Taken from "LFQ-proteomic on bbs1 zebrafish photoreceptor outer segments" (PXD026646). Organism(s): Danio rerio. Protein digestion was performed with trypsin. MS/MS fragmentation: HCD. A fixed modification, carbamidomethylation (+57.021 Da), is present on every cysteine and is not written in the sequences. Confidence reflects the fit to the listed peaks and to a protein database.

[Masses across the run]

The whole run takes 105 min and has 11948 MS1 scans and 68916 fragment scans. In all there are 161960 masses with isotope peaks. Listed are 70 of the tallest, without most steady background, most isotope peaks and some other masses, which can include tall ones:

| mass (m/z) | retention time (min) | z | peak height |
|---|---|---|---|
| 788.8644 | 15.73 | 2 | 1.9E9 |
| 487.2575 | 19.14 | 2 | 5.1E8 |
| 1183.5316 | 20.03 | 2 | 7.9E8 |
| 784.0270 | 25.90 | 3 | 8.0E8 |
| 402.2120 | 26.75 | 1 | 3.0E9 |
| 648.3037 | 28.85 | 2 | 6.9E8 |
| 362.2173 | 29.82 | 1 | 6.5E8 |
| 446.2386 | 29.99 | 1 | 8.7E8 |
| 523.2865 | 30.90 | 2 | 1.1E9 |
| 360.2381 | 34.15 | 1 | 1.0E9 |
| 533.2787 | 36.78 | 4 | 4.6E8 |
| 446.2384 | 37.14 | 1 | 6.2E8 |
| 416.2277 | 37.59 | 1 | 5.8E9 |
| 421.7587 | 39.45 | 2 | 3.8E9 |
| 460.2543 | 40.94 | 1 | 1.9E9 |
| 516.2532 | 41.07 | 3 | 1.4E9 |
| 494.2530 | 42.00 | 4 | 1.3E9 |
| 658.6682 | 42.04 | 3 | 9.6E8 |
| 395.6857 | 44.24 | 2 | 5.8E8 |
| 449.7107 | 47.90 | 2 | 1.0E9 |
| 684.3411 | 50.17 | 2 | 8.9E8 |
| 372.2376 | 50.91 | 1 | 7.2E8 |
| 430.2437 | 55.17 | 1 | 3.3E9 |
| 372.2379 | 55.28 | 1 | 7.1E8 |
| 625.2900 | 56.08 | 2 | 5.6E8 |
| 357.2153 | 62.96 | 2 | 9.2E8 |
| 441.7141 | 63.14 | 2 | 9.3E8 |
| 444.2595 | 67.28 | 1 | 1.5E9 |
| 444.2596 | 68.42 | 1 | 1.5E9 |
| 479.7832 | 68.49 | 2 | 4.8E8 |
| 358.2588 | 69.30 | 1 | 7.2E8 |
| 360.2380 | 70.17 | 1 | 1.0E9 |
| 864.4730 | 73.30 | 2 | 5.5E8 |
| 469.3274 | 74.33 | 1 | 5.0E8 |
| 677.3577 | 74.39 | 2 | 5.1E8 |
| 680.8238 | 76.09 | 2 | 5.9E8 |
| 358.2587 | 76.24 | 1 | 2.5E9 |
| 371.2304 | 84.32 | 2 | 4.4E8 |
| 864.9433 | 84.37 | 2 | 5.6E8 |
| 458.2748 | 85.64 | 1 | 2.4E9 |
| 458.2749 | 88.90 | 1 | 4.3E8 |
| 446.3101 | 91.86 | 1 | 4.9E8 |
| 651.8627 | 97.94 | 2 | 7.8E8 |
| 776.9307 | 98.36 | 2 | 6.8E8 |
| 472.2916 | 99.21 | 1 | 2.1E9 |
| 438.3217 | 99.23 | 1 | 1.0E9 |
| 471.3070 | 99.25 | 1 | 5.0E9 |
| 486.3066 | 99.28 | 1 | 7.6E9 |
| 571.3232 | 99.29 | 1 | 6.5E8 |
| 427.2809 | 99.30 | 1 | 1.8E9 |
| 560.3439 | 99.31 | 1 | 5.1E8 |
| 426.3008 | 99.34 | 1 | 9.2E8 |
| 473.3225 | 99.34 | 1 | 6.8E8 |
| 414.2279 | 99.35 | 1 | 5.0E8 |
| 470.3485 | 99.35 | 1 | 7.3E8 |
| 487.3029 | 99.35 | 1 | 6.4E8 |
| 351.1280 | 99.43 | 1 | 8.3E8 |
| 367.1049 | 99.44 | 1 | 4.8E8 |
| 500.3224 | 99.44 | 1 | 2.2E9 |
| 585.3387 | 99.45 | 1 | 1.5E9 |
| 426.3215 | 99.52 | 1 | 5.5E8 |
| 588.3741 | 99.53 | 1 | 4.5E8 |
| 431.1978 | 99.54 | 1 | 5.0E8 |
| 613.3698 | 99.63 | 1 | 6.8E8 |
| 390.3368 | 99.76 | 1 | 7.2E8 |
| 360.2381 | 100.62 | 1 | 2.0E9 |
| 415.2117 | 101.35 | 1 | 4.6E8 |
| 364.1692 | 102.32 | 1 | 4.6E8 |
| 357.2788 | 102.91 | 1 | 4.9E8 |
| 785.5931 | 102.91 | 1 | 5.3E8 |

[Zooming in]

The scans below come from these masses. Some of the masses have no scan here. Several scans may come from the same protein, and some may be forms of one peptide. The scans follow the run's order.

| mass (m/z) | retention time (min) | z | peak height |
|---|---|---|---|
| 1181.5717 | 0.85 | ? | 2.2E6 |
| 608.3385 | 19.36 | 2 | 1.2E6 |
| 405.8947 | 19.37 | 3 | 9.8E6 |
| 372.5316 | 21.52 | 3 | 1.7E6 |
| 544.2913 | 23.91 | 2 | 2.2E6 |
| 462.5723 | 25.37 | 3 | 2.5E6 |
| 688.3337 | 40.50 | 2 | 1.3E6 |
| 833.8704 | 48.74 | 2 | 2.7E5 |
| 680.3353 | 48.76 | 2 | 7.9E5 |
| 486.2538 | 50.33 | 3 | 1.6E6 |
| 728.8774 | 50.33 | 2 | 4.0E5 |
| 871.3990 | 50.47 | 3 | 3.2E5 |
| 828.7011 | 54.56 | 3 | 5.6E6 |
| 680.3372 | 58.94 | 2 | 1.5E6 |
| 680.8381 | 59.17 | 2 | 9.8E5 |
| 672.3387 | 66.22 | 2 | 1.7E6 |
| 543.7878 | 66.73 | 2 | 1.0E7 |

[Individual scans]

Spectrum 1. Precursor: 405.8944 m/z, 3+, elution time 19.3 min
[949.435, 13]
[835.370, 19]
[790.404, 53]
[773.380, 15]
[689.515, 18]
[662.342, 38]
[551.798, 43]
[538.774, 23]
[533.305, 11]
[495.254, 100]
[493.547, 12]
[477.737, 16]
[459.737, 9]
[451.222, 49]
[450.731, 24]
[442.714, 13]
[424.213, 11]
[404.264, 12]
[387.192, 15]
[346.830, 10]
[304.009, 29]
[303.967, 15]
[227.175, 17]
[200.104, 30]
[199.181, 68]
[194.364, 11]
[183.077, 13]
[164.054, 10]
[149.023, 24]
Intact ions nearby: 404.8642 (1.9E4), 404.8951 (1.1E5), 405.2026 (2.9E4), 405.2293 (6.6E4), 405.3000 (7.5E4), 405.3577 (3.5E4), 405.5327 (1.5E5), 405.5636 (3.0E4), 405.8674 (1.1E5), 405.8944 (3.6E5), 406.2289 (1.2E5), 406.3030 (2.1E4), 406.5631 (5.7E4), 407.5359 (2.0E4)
Matched peaks:
404.264	y3 +TRK
533.305	y4 +E
662.342	y5 +E
790.404	y6 +Q
459.737	y7 2+ +Q
495.254	y8 2+ +A
551.798	y9 2+ +L
227.175	b2 +LL
773.380	y6-NH3
387.192	y6-NH3 2+
450.731	y7-H2O 2+
451.222	y7-NH3 2+
199.181	a2
200.104	internal AQ
ID: LLAQQEETRK 99%

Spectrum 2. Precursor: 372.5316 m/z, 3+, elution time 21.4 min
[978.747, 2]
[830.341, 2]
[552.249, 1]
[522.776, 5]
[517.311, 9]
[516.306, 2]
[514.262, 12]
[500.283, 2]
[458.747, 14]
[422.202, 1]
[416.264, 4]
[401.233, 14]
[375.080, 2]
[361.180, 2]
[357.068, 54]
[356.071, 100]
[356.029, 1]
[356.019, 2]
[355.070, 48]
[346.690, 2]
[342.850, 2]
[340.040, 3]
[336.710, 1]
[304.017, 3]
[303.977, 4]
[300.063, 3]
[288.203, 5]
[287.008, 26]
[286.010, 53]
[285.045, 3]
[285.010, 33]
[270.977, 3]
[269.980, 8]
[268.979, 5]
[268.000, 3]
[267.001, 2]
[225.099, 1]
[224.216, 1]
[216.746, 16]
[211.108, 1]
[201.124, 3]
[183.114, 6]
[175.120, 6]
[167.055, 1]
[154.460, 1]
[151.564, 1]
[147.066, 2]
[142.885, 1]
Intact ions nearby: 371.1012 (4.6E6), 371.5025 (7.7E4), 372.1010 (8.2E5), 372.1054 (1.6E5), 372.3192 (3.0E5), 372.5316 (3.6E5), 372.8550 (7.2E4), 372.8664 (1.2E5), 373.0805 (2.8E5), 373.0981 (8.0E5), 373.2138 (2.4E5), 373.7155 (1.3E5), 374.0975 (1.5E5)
Matched peaks:
175.120	y1 +R
288.203	y2 +L
336.710	y5 2+ +REV
401.233	y6 2+ +E
458.747	y7 2+ +D
522.776	y8 2+ +Q
514.262	y8-NH3 2+
ID: AQDEREVLR 90%

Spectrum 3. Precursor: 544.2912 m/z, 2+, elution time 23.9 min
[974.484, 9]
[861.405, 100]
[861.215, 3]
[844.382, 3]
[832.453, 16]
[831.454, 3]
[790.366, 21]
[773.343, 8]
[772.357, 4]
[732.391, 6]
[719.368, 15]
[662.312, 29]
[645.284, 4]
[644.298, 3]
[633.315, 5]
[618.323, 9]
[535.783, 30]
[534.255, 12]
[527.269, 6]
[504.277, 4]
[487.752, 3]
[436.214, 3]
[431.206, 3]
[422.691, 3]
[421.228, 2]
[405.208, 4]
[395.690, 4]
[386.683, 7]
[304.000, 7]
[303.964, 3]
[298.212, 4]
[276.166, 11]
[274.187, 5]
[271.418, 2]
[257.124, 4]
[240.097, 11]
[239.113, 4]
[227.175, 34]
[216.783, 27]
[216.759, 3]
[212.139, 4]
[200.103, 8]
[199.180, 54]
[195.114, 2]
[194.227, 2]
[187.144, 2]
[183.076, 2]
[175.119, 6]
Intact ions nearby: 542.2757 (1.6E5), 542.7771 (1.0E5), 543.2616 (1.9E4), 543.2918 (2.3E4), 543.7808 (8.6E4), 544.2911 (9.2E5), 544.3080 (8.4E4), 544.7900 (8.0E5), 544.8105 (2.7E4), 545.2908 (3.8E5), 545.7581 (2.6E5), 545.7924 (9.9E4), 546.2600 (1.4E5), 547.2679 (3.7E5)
Against scan 1, this peptide measures about 128.09 Da lighter. Shared peaks include that scan's b2. Moved by the same mass, divided by the ion's charge: scan 1's y3 to 276.166 (y2 here), y4 to 405.208 (y3 here), y5 to 534.255 (y4 here), y6 to 662.312 (y5 here), y7 2+ to 395.690 (y6 2+ here).
Matched peaks:
175.119	y1 +R
276.166	y2 +T
405.208	y3 +E
534.255	y4 +E
662.312	y5 +Q
790.366	y6 +Q
395.690	y6 2+
861.405	y7 +A
431.206	y7 2+
974.484	y8 +L
487.752	y8 2+
227.175	b2 +LL
298.212	b3 +A
644.298	y5-H2O
645.284	y5-NH3
772.357	y6-H2O
773.343	y6-NH3
386.683	y6-H2O 2+
844.382	y7-NH3
422.691	y7-NH3 2+
199.180	a2
535.783	precursor-NH3 2+
200.103	internal AQ
ID: LLAQQEETR 99%
Likely also present: QQLTNTEVR, charge 2, m/z 544.79; its peaks: b2 257.124, y2 274.187, y4 504.277, y5 618.323, y6 719.368, y7 832.453

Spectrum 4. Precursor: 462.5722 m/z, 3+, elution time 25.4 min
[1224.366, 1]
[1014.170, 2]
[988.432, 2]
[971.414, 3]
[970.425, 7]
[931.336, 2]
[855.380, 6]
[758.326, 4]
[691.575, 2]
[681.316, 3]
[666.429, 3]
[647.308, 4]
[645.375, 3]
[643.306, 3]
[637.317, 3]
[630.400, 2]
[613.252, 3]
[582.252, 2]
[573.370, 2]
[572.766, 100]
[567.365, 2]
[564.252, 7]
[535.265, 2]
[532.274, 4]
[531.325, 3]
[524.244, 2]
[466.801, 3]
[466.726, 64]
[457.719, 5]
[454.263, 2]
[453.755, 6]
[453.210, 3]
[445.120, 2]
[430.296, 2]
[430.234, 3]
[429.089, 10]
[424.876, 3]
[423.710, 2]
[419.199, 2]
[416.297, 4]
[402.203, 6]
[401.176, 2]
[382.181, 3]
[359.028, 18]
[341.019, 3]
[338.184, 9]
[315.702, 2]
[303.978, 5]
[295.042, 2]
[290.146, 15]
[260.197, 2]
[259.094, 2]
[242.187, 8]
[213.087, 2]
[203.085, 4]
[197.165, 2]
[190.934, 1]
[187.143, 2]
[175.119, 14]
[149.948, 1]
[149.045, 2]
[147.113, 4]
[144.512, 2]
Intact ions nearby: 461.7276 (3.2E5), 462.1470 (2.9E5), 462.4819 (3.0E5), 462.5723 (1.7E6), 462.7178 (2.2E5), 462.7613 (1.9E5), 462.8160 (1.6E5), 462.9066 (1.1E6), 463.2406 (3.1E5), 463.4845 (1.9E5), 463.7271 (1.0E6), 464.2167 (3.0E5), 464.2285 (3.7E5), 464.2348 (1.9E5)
Matched peaks:
175.119	y1 +R
290.146	y2 +D
532.274	y4 +LE
647.308	y5 +D
402.203	y6 2+ +R
466.726	y7 2+ +E
524.244	y8 2+ +D
572.766	y9 2+ +P
382.181	y9 3+
424.876	y10 3+ +K
242.187	b2 +LK
454.263	b4 +PD
401.176	y3-H2O
457.719	y7-H2O 2+
564.252	y9-NH3 2+
213.087	internal PD
ID: LKPDERDLEDR 99%

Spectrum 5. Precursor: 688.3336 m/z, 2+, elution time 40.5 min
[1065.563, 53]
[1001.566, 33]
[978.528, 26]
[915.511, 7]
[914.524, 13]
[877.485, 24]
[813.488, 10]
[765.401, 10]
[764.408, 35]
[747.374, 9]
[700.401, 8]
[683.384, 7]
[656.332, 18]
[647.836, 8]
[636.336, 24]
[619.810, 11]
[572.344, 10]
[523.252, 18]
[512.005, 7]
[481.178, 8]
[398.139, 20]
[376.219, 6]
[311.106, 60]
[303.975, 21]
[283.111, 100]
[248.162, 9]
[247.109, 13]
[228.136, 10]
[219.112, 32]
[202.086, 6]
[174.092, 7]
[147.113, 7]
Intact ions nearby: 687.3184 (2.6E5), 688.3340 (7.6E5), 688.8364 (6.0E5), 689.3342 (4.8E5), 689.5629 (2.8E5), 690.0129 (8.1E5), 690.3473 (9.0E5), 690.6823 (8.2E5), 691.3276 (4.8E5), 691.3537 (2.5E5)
Matched peaks:
147.113	y1 +K
248.162	y2 +T
376.219	y3 +Q
523.252	y4 +M[Oxidation]
636.336	y5 +L
764.408	y6 +Q
877.485	y7 +L
978.528	y8 +T
1065.563	y9 +S
311.106	b2 +M[Oxidation]Y
398.139	b3 +S
572.344	y5-CH4SO
700.401	y6-CH4SO
747.374	y6-NH3
813.488	y7-CH4SO
1001.566	y9-CH4SO
247.109	b2-CH4SO
481.178	b4-H2O
283.111	a2
656.332	precursor-CH4SO 2+
ID: M[Oxidation]YSTLQLM[Oxidation]QTK 99%

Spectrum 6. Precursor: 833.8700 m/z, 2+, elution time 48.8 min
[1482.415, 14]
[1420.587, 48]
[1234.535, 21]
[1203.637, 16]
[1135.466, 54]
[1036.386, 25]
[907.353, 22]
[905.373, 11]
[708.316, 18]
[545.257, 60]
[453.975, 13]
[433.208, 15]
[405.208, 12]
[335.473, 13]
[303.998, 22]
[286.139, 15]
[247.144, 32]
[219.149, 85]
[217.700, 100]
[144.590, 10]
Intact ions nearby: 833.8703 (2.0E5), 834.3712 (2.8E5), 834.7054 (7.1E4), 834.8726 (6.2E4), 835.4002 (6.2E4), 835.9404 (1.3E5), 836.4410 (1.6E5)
Matched peaks:
907.353	y7
1036.386	y8 +E
1135.466	y9 +V
1234.535	y10 +V
1420.587	y12 +GE
247.144	b2 +FV
433.208	b4 +GE
219.149	a2
286.139	internal VGE
ID: FVGEVVEDEEEEEK 90%

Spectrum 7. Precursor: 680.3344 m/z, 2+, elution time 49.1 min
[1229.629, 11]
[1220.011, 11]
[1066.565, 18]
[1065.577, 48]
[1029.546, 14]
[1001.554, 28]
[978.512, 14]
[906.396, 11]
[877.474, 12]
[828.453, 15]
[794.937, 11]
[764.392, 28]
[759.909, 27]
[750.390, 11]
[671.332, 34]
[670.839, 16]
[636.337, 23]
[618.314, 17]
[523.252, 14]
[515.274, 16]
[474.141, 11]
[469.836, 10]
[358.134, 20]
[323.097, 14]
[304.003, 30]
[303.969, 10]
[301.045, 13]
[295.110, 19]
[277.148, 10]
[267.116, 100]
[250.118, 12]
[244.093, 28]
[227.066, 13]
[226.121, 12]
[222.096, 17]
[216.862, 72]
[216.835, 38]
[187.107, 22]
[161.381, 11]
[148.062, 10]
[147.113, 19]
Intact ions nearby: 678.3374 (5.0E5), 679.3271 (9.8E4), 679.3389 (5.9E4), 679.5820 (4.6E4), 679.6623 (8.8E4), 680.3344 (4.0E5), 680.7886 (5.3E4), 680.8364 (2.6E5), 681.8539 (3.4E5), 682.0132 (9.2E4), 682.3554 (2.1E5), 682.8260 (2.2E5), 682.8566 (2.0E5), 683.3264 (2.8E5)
Relative to scan 5, the neutral mass is about 16.00 Da lighter. The peaks in common include scan 5's y1, y4, y5, y6, y7 and y8. Moved by the same mass: that scan's b2 to 295.110.
Matched peaks:
147.113	y1 +K
523.252	y4 +M[Oxidation]QT
636.337	y5 +L
764.392	y6 +Q
877.474	y7 +L
978.512	y8 +T
295.110	b2 +MY
1001.554	y9-CH4SO
267.116	a2
671.332	precursor-H2O 2+
ID: MYSTLQLM[Oxidation]QTK 99%

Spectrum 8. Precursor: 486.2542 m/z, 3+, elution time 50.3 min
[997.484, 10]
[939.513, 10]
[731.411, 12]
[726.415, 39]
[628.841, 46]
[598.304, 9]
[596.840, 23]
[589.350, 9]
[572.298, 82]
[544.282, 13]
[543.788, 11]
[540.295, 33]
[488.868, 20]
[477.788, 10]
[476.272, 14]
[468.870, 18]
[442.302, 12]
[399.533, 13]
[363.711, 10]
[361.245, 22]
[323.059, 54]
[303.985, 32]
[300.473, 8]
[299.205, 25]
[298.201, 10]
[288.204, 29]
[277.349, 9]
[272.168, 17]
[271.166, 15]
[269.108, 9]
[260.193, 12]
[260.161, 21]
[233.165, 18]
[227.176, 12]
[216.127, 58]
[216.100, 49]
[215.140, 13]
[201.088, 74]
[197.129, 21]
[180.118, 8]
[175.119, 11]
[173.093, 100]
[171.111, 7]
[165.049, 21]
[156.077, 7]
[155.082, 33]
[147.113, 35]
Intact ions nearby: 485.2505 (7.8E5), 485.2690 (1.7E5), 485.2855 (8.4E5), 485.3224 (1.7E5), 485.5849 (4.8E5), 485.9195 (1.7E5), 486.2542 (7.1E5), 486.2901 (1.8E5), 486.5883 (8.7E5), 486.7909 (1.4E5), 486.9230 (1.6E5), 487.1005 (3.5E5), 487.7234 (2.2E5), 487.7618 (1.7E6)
Matched peaks:
147.113	y1 +K
260.193	y2 +L
361.245	y3 +T
476.272	y4 +D
589.350	y5 +L
726.415	y6 +H
363.711	y6 2+
939.513	y8 +NV
543.788	y9 2+ +M[Oxidation]
572.298	y10 2+ +G
628.841	y11 2+ +I
201.088	b2 +AE
540.295	y10-CH4SO 2+
596.840	y11-CH4SO 2+
173.093	a2
197.129	internal TL-H2O
215.140	internal TL
ID: AEIGM[Oxidation]NVHLDTLK 99%

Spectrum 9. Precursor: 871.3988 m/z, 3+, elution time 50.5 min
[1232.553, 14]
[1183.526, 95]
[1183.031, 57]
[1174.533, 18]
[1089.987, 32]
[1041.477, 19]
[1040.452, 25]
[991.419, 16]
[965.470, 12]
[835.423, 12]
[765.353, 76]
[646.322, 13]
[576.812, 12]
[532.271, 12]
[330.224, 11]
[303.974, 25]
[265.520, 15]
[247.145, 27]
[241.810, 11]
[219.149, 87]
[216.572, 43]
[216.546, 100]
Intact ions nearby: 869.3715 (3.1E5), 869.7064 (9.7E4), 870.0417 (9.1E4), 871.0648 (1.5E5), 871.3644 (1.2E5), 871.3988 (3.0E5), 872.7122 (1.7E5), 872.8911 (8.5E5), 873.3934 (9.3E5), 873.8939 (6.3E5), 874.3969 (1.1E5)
Matched peaks:
1040.452	y17 2+
1089.987	y18 2+ +V
1183.031	y20 2+ +GE
1232.553	y21 2+ +V
247.145	b2 +FV
532.271	b5 +GEV
219.149	a2
1183.526	y20 2+ M+1
ID: FVGEVVEDEEEEEKEETEAEKK at M+1 60%

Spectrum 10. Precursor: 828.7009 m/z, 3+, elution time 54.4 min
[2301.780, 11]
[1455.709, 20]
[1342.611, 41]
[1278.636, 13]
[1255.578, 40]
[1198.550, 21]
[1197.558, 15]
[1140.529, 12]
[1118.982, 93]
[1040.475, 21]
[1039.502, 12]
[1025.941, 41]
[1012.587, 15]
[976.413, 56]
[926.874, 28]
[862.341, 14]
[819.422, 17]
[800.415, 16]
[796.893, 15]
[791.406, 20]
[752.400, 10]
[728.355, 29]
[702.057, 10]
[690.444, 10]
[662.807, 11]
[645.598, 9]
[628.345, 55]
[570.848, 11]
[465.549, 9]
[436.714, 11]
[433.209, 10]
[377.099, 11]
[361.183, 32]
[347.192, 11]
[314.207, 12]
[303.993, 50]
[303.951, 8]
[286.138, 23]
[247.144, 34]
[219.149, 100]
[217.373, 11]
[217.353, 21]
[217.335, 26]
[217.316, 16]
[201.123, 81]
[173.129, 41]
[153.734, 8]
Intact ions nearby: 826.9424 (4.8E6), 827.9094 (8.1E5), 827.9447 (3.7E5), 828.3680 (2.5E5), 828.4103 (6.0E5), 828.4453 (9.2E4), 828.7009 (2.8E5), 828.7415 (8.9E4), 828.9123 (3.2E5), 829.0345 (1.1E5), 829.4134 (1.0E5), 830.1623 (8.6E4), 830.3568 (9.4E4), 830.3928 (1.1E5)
Matched peaks:
347.192	y3 +AEK
862.341	y14 2+
926.874	y15 2+ +E
976.413	y16 2+ +V
1025.941	y17 2+ +V
1118.982	y19 2+ +GE
247.144	b2 +FV
433.209	b4 +GE
219.149	a2
286.138	internal VGE
ID: FVGEVVEDEEEEEKEETEAEK at M+1 90%

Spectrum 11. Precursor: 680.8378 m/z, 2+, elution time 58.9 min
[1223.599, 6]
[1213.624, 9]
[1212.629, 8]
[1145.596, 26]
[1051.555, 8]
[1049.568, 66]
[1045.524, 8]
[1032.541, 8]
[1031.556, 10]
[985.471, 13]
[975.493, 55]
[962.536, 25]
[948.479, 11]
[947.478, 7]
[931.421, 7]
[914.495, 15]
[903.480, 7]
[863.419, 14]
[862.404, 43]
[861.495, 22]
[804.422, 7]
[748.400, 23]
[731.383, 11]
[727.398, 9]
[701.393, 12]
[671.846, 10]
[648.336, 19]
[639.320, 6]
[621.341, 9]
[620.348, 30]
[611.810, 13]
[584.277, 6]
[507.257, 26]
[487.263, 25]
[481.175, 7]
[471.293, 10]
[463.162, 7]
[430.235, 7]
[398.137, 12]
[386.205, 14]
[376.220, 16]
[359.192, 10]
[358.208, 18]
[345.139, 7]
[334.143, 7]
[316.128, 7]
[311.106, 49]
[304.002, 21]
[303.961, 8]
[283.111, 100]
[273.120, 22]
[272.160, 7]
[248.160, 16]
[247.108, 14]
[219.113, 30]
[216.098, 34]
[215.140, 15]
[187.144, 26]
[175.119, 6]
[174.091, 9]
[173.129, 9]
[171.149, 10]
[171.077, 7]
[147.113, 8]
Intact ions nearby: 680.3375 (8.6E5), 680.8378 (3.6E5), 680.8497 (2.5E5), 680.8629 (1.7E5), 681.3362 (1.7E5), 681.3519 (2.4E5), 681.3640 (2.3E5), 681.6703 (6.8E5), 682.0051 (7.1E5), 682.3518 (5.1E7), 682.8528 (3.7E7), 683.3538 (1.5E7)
Matched peaks:
147.113	y1 +K
248.160	y2 +T
376.220	y3 +Q
507.257	y4 +M
620.348	y5 +L
748.400	y6 +Q
861.495	y7 +L
962.536	y8 +T
1049.568	y9 +S
1212.629	y10 +Y
311.106	b2 +M[Oxidation]Y
398.137	b3 +S
358.208	y3-H2O
359.192	y3-NH3
731.383	y6-NH3
1031.556	y9-H2O
1032.541	y9-NH3
247.108	b2-CH4SO
334.143	b3-CH4SO
481.175	b4-H2O
283.111	a2
648.336	precursor-CH4SO 2+
187.144	internal TL-CO
215.140	internal TL
1213.624	y10 M+1
ID: M[Oxidation]YSTLQLMQTK at M+1 99%

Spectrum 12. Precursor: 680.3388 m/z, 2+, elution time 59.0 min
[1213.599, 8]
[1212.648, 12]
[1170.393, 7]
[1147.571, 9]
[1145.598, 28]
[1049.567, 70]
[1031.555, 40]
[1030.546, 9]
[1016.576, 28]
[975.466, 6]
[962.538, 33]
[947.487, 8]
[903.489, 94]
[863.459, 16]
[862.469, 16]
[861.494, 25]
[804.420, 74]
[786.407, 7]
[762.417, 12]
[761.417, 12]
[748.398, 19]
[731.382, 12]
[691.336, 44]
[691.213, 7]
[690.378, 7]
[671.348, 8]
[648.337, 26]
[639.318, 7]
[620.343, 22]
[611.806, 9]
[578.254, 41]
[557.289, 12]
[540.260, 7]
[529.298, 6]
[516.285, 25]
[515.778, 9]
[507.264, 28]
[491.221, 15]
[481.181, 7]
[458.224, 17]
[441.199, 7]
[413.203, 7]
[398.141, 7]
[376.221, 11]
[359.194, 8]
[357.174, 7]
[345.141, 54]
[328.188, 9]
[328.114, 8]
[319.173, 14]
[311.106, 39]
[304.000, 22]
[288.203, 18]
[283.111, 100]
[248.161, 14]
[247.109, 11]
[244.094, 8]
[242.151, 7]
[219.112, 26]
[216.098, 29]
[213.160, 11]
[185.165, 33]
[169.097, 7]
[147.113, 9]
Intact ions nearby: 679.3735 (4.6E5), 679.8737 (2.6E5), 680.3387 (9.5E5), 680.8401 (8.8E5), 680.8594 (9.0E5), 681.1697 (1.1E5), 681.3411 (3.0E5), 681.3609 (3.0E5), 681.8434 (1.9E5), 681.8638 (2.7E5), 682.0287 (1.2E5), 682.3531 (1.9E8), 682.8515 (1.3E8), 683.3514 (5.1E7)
Compared with scan 5, the neutral mass is about 15.99 Da lighter. The peaks in common include scan 5's b2, b3, y1, y2 and y3. Moved by the same mass: that scan's y4 to 507.264, y5 to 620.343, y7 to 861.494, y8 to 962.538, y9 to 1049.567.
Matched peaks:
147.113	y1 +K
248.161	y2 +T
376.221	y3 +Q
507.264	y4 +M
620.343	y5 +L
748.398	y6 +Q
861.494	y7 +L
962.538	y8 +T
1049.567	y9 +S
1212.648	y10 +Y
311.106	b2 +M[Oxidation]Y
398.141	b3 +S
359.194	y3-NH3
731.382	y6-NH3
1031.555	y9-H2O
516.285	y9-H2O 2+
247.109	b2-CH4SO
481.181	b4-H2O
283.111	a2
648.337	precursor-CH4SO 2+
ID: M[Oxidation]YSTLQLMQTK 99%

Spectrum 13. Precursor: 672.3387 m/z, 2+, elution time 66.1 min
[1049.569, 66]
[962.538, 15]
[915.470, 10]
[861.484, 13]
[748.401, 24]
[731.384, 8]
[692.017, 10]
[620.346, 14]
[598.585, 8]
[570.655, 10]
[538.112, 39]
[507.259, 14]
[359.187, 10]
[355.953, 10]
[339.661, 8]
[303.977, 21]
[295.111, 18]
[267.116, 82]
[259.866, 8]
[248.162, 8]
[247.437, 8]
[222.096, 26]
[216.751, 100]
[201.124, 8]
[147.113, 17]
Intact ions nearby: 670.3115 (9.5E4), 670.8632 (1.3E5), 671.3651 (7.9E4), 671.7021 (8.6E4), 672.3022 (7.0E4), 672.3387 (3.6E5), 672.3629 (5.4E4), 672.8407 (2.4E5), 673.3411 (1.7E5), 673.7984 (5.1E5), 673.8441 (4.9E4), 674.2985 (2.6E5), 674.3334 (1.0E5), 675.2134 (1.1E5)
Relative to scan 7, this peptide measures about 15.99 Da lighter. Recurring here: that scan's b2 and y1. Moved by the same mass: that scan's y4 to 507.259, y5 to 620.346, y6 to 748.401, y7 to 861.484, y8 to 962.538.
Matched peaks:
147.113	y1 +K
248.162	y2 +T
507.259	y4 +MQ
620.346	y5 +L
748.401	y6 +Q
861.484	y7 +L
962.538	y8 +T
1049.569	y9 +S
295.111	b2 +MY
359.187	y3-NH3
731.384	y6-NH3
267.116	a2
ID: MYSTLQLMQTK 99%

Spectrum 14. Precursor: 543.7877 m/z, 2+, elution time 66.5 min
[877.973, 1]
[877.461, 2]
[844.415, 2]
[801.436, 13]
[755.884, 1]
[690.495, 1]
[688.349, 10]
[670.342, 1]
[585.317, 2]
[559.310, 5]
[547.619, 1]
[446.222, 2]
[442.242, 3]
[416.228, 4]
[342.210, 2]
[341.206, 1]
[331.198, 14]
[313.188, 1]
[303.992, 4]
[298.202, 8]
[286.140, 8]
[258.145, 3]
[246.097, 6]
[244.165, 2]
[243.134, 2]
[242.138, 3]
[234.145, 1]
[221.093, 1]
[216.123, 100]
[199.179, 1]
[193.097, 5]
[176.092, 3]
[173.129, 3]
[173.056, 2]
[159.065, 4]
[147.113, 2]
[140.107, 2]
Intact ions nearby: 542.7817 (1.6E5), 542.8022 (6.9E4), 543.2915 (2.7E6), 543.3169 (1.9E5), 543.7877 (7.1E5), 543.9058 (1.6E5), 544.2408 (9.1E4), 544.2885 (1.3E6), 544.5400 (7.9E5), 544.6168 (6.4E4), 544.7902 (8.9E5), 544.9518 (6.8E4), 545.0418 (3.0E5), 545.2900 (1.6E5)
Matched peaks:
147.113	y1 +K
234.145	y2 +S
331.198	y3 +P
446.222	y4 +D
559.310	y5 +L
688.349	y6 +E
801.436	y7 +L
173.056	b2 +DG
286.140	b3 +L
313.188	y3-H2O
670.342	y6-H2O
258.145	a3
ID: DGLLELDPSK 99%

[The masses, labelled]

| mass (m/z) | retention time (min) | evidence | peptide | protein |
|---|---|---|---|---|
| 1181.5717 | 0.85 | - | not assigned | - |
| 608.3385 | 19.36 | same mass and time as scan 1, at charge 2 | LLAQQEETRK | cnga1a |
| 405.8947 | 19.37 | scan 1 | LLAQQEETRK | cnga1a |
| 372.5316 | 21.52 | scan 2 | AQDEREVLR | cnga1a |
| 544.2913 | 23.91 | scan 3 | LLAQQEETR | cnga1a |
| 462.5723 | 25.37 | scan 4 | LKPDERDLEDR | cnga1a |
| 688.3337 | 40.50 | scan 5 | M[Oxidation]YSTLQLM[Oxidation]QTK | cnga1a |
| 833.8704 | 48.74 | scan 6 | FVGEVVEDEEEEEK | cnga1a |
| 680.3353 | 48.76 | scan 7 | MYSTLQLM[Oxidation]QTK | cnga1a |
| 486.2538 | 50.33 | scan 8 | AEIGM[Oxidation]NVHLDTLK | cnga1a |
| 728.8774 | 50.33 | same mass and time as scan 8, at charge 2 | AEIGM[Oxidation]NVHLDTLK | cnga1a |
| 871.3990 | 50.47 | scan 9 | FVGEVVEDEEEEEKEETEAEKK at M+1 (uncertain) | cnga1a, if the peptide is right |
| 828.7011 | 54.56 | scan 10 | FVGEVVEDEEEEEKEETEAEK at M+1 | cnga1a |
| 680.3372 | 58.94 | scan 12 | M[Oxidation]YSTLQLMQTK | cnga1a |
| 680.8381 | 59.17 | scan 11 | M[Oxidation]YSTLQLMQTK at M+1 | cnga1a |
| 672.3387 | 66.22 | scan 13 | MYSTLQLMQTK | cnga1a |
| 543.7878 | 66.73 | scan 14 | DGLLELDPSK | cnga1a |

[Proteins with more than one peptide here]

- Scans 1, 2, 3, 4, 5, 6, 7, 8, 10, 11, 12, 13 and 14: 9 peptides of Cyclic nucleotide-gated channel subunit alpha 1a (cnga1a, B8JHY6). These scans cover residues 421-429, 437-449, 580-600, 604-614, 618-627 and 639-659 of its 697 residues. Scan 9 may belong here too.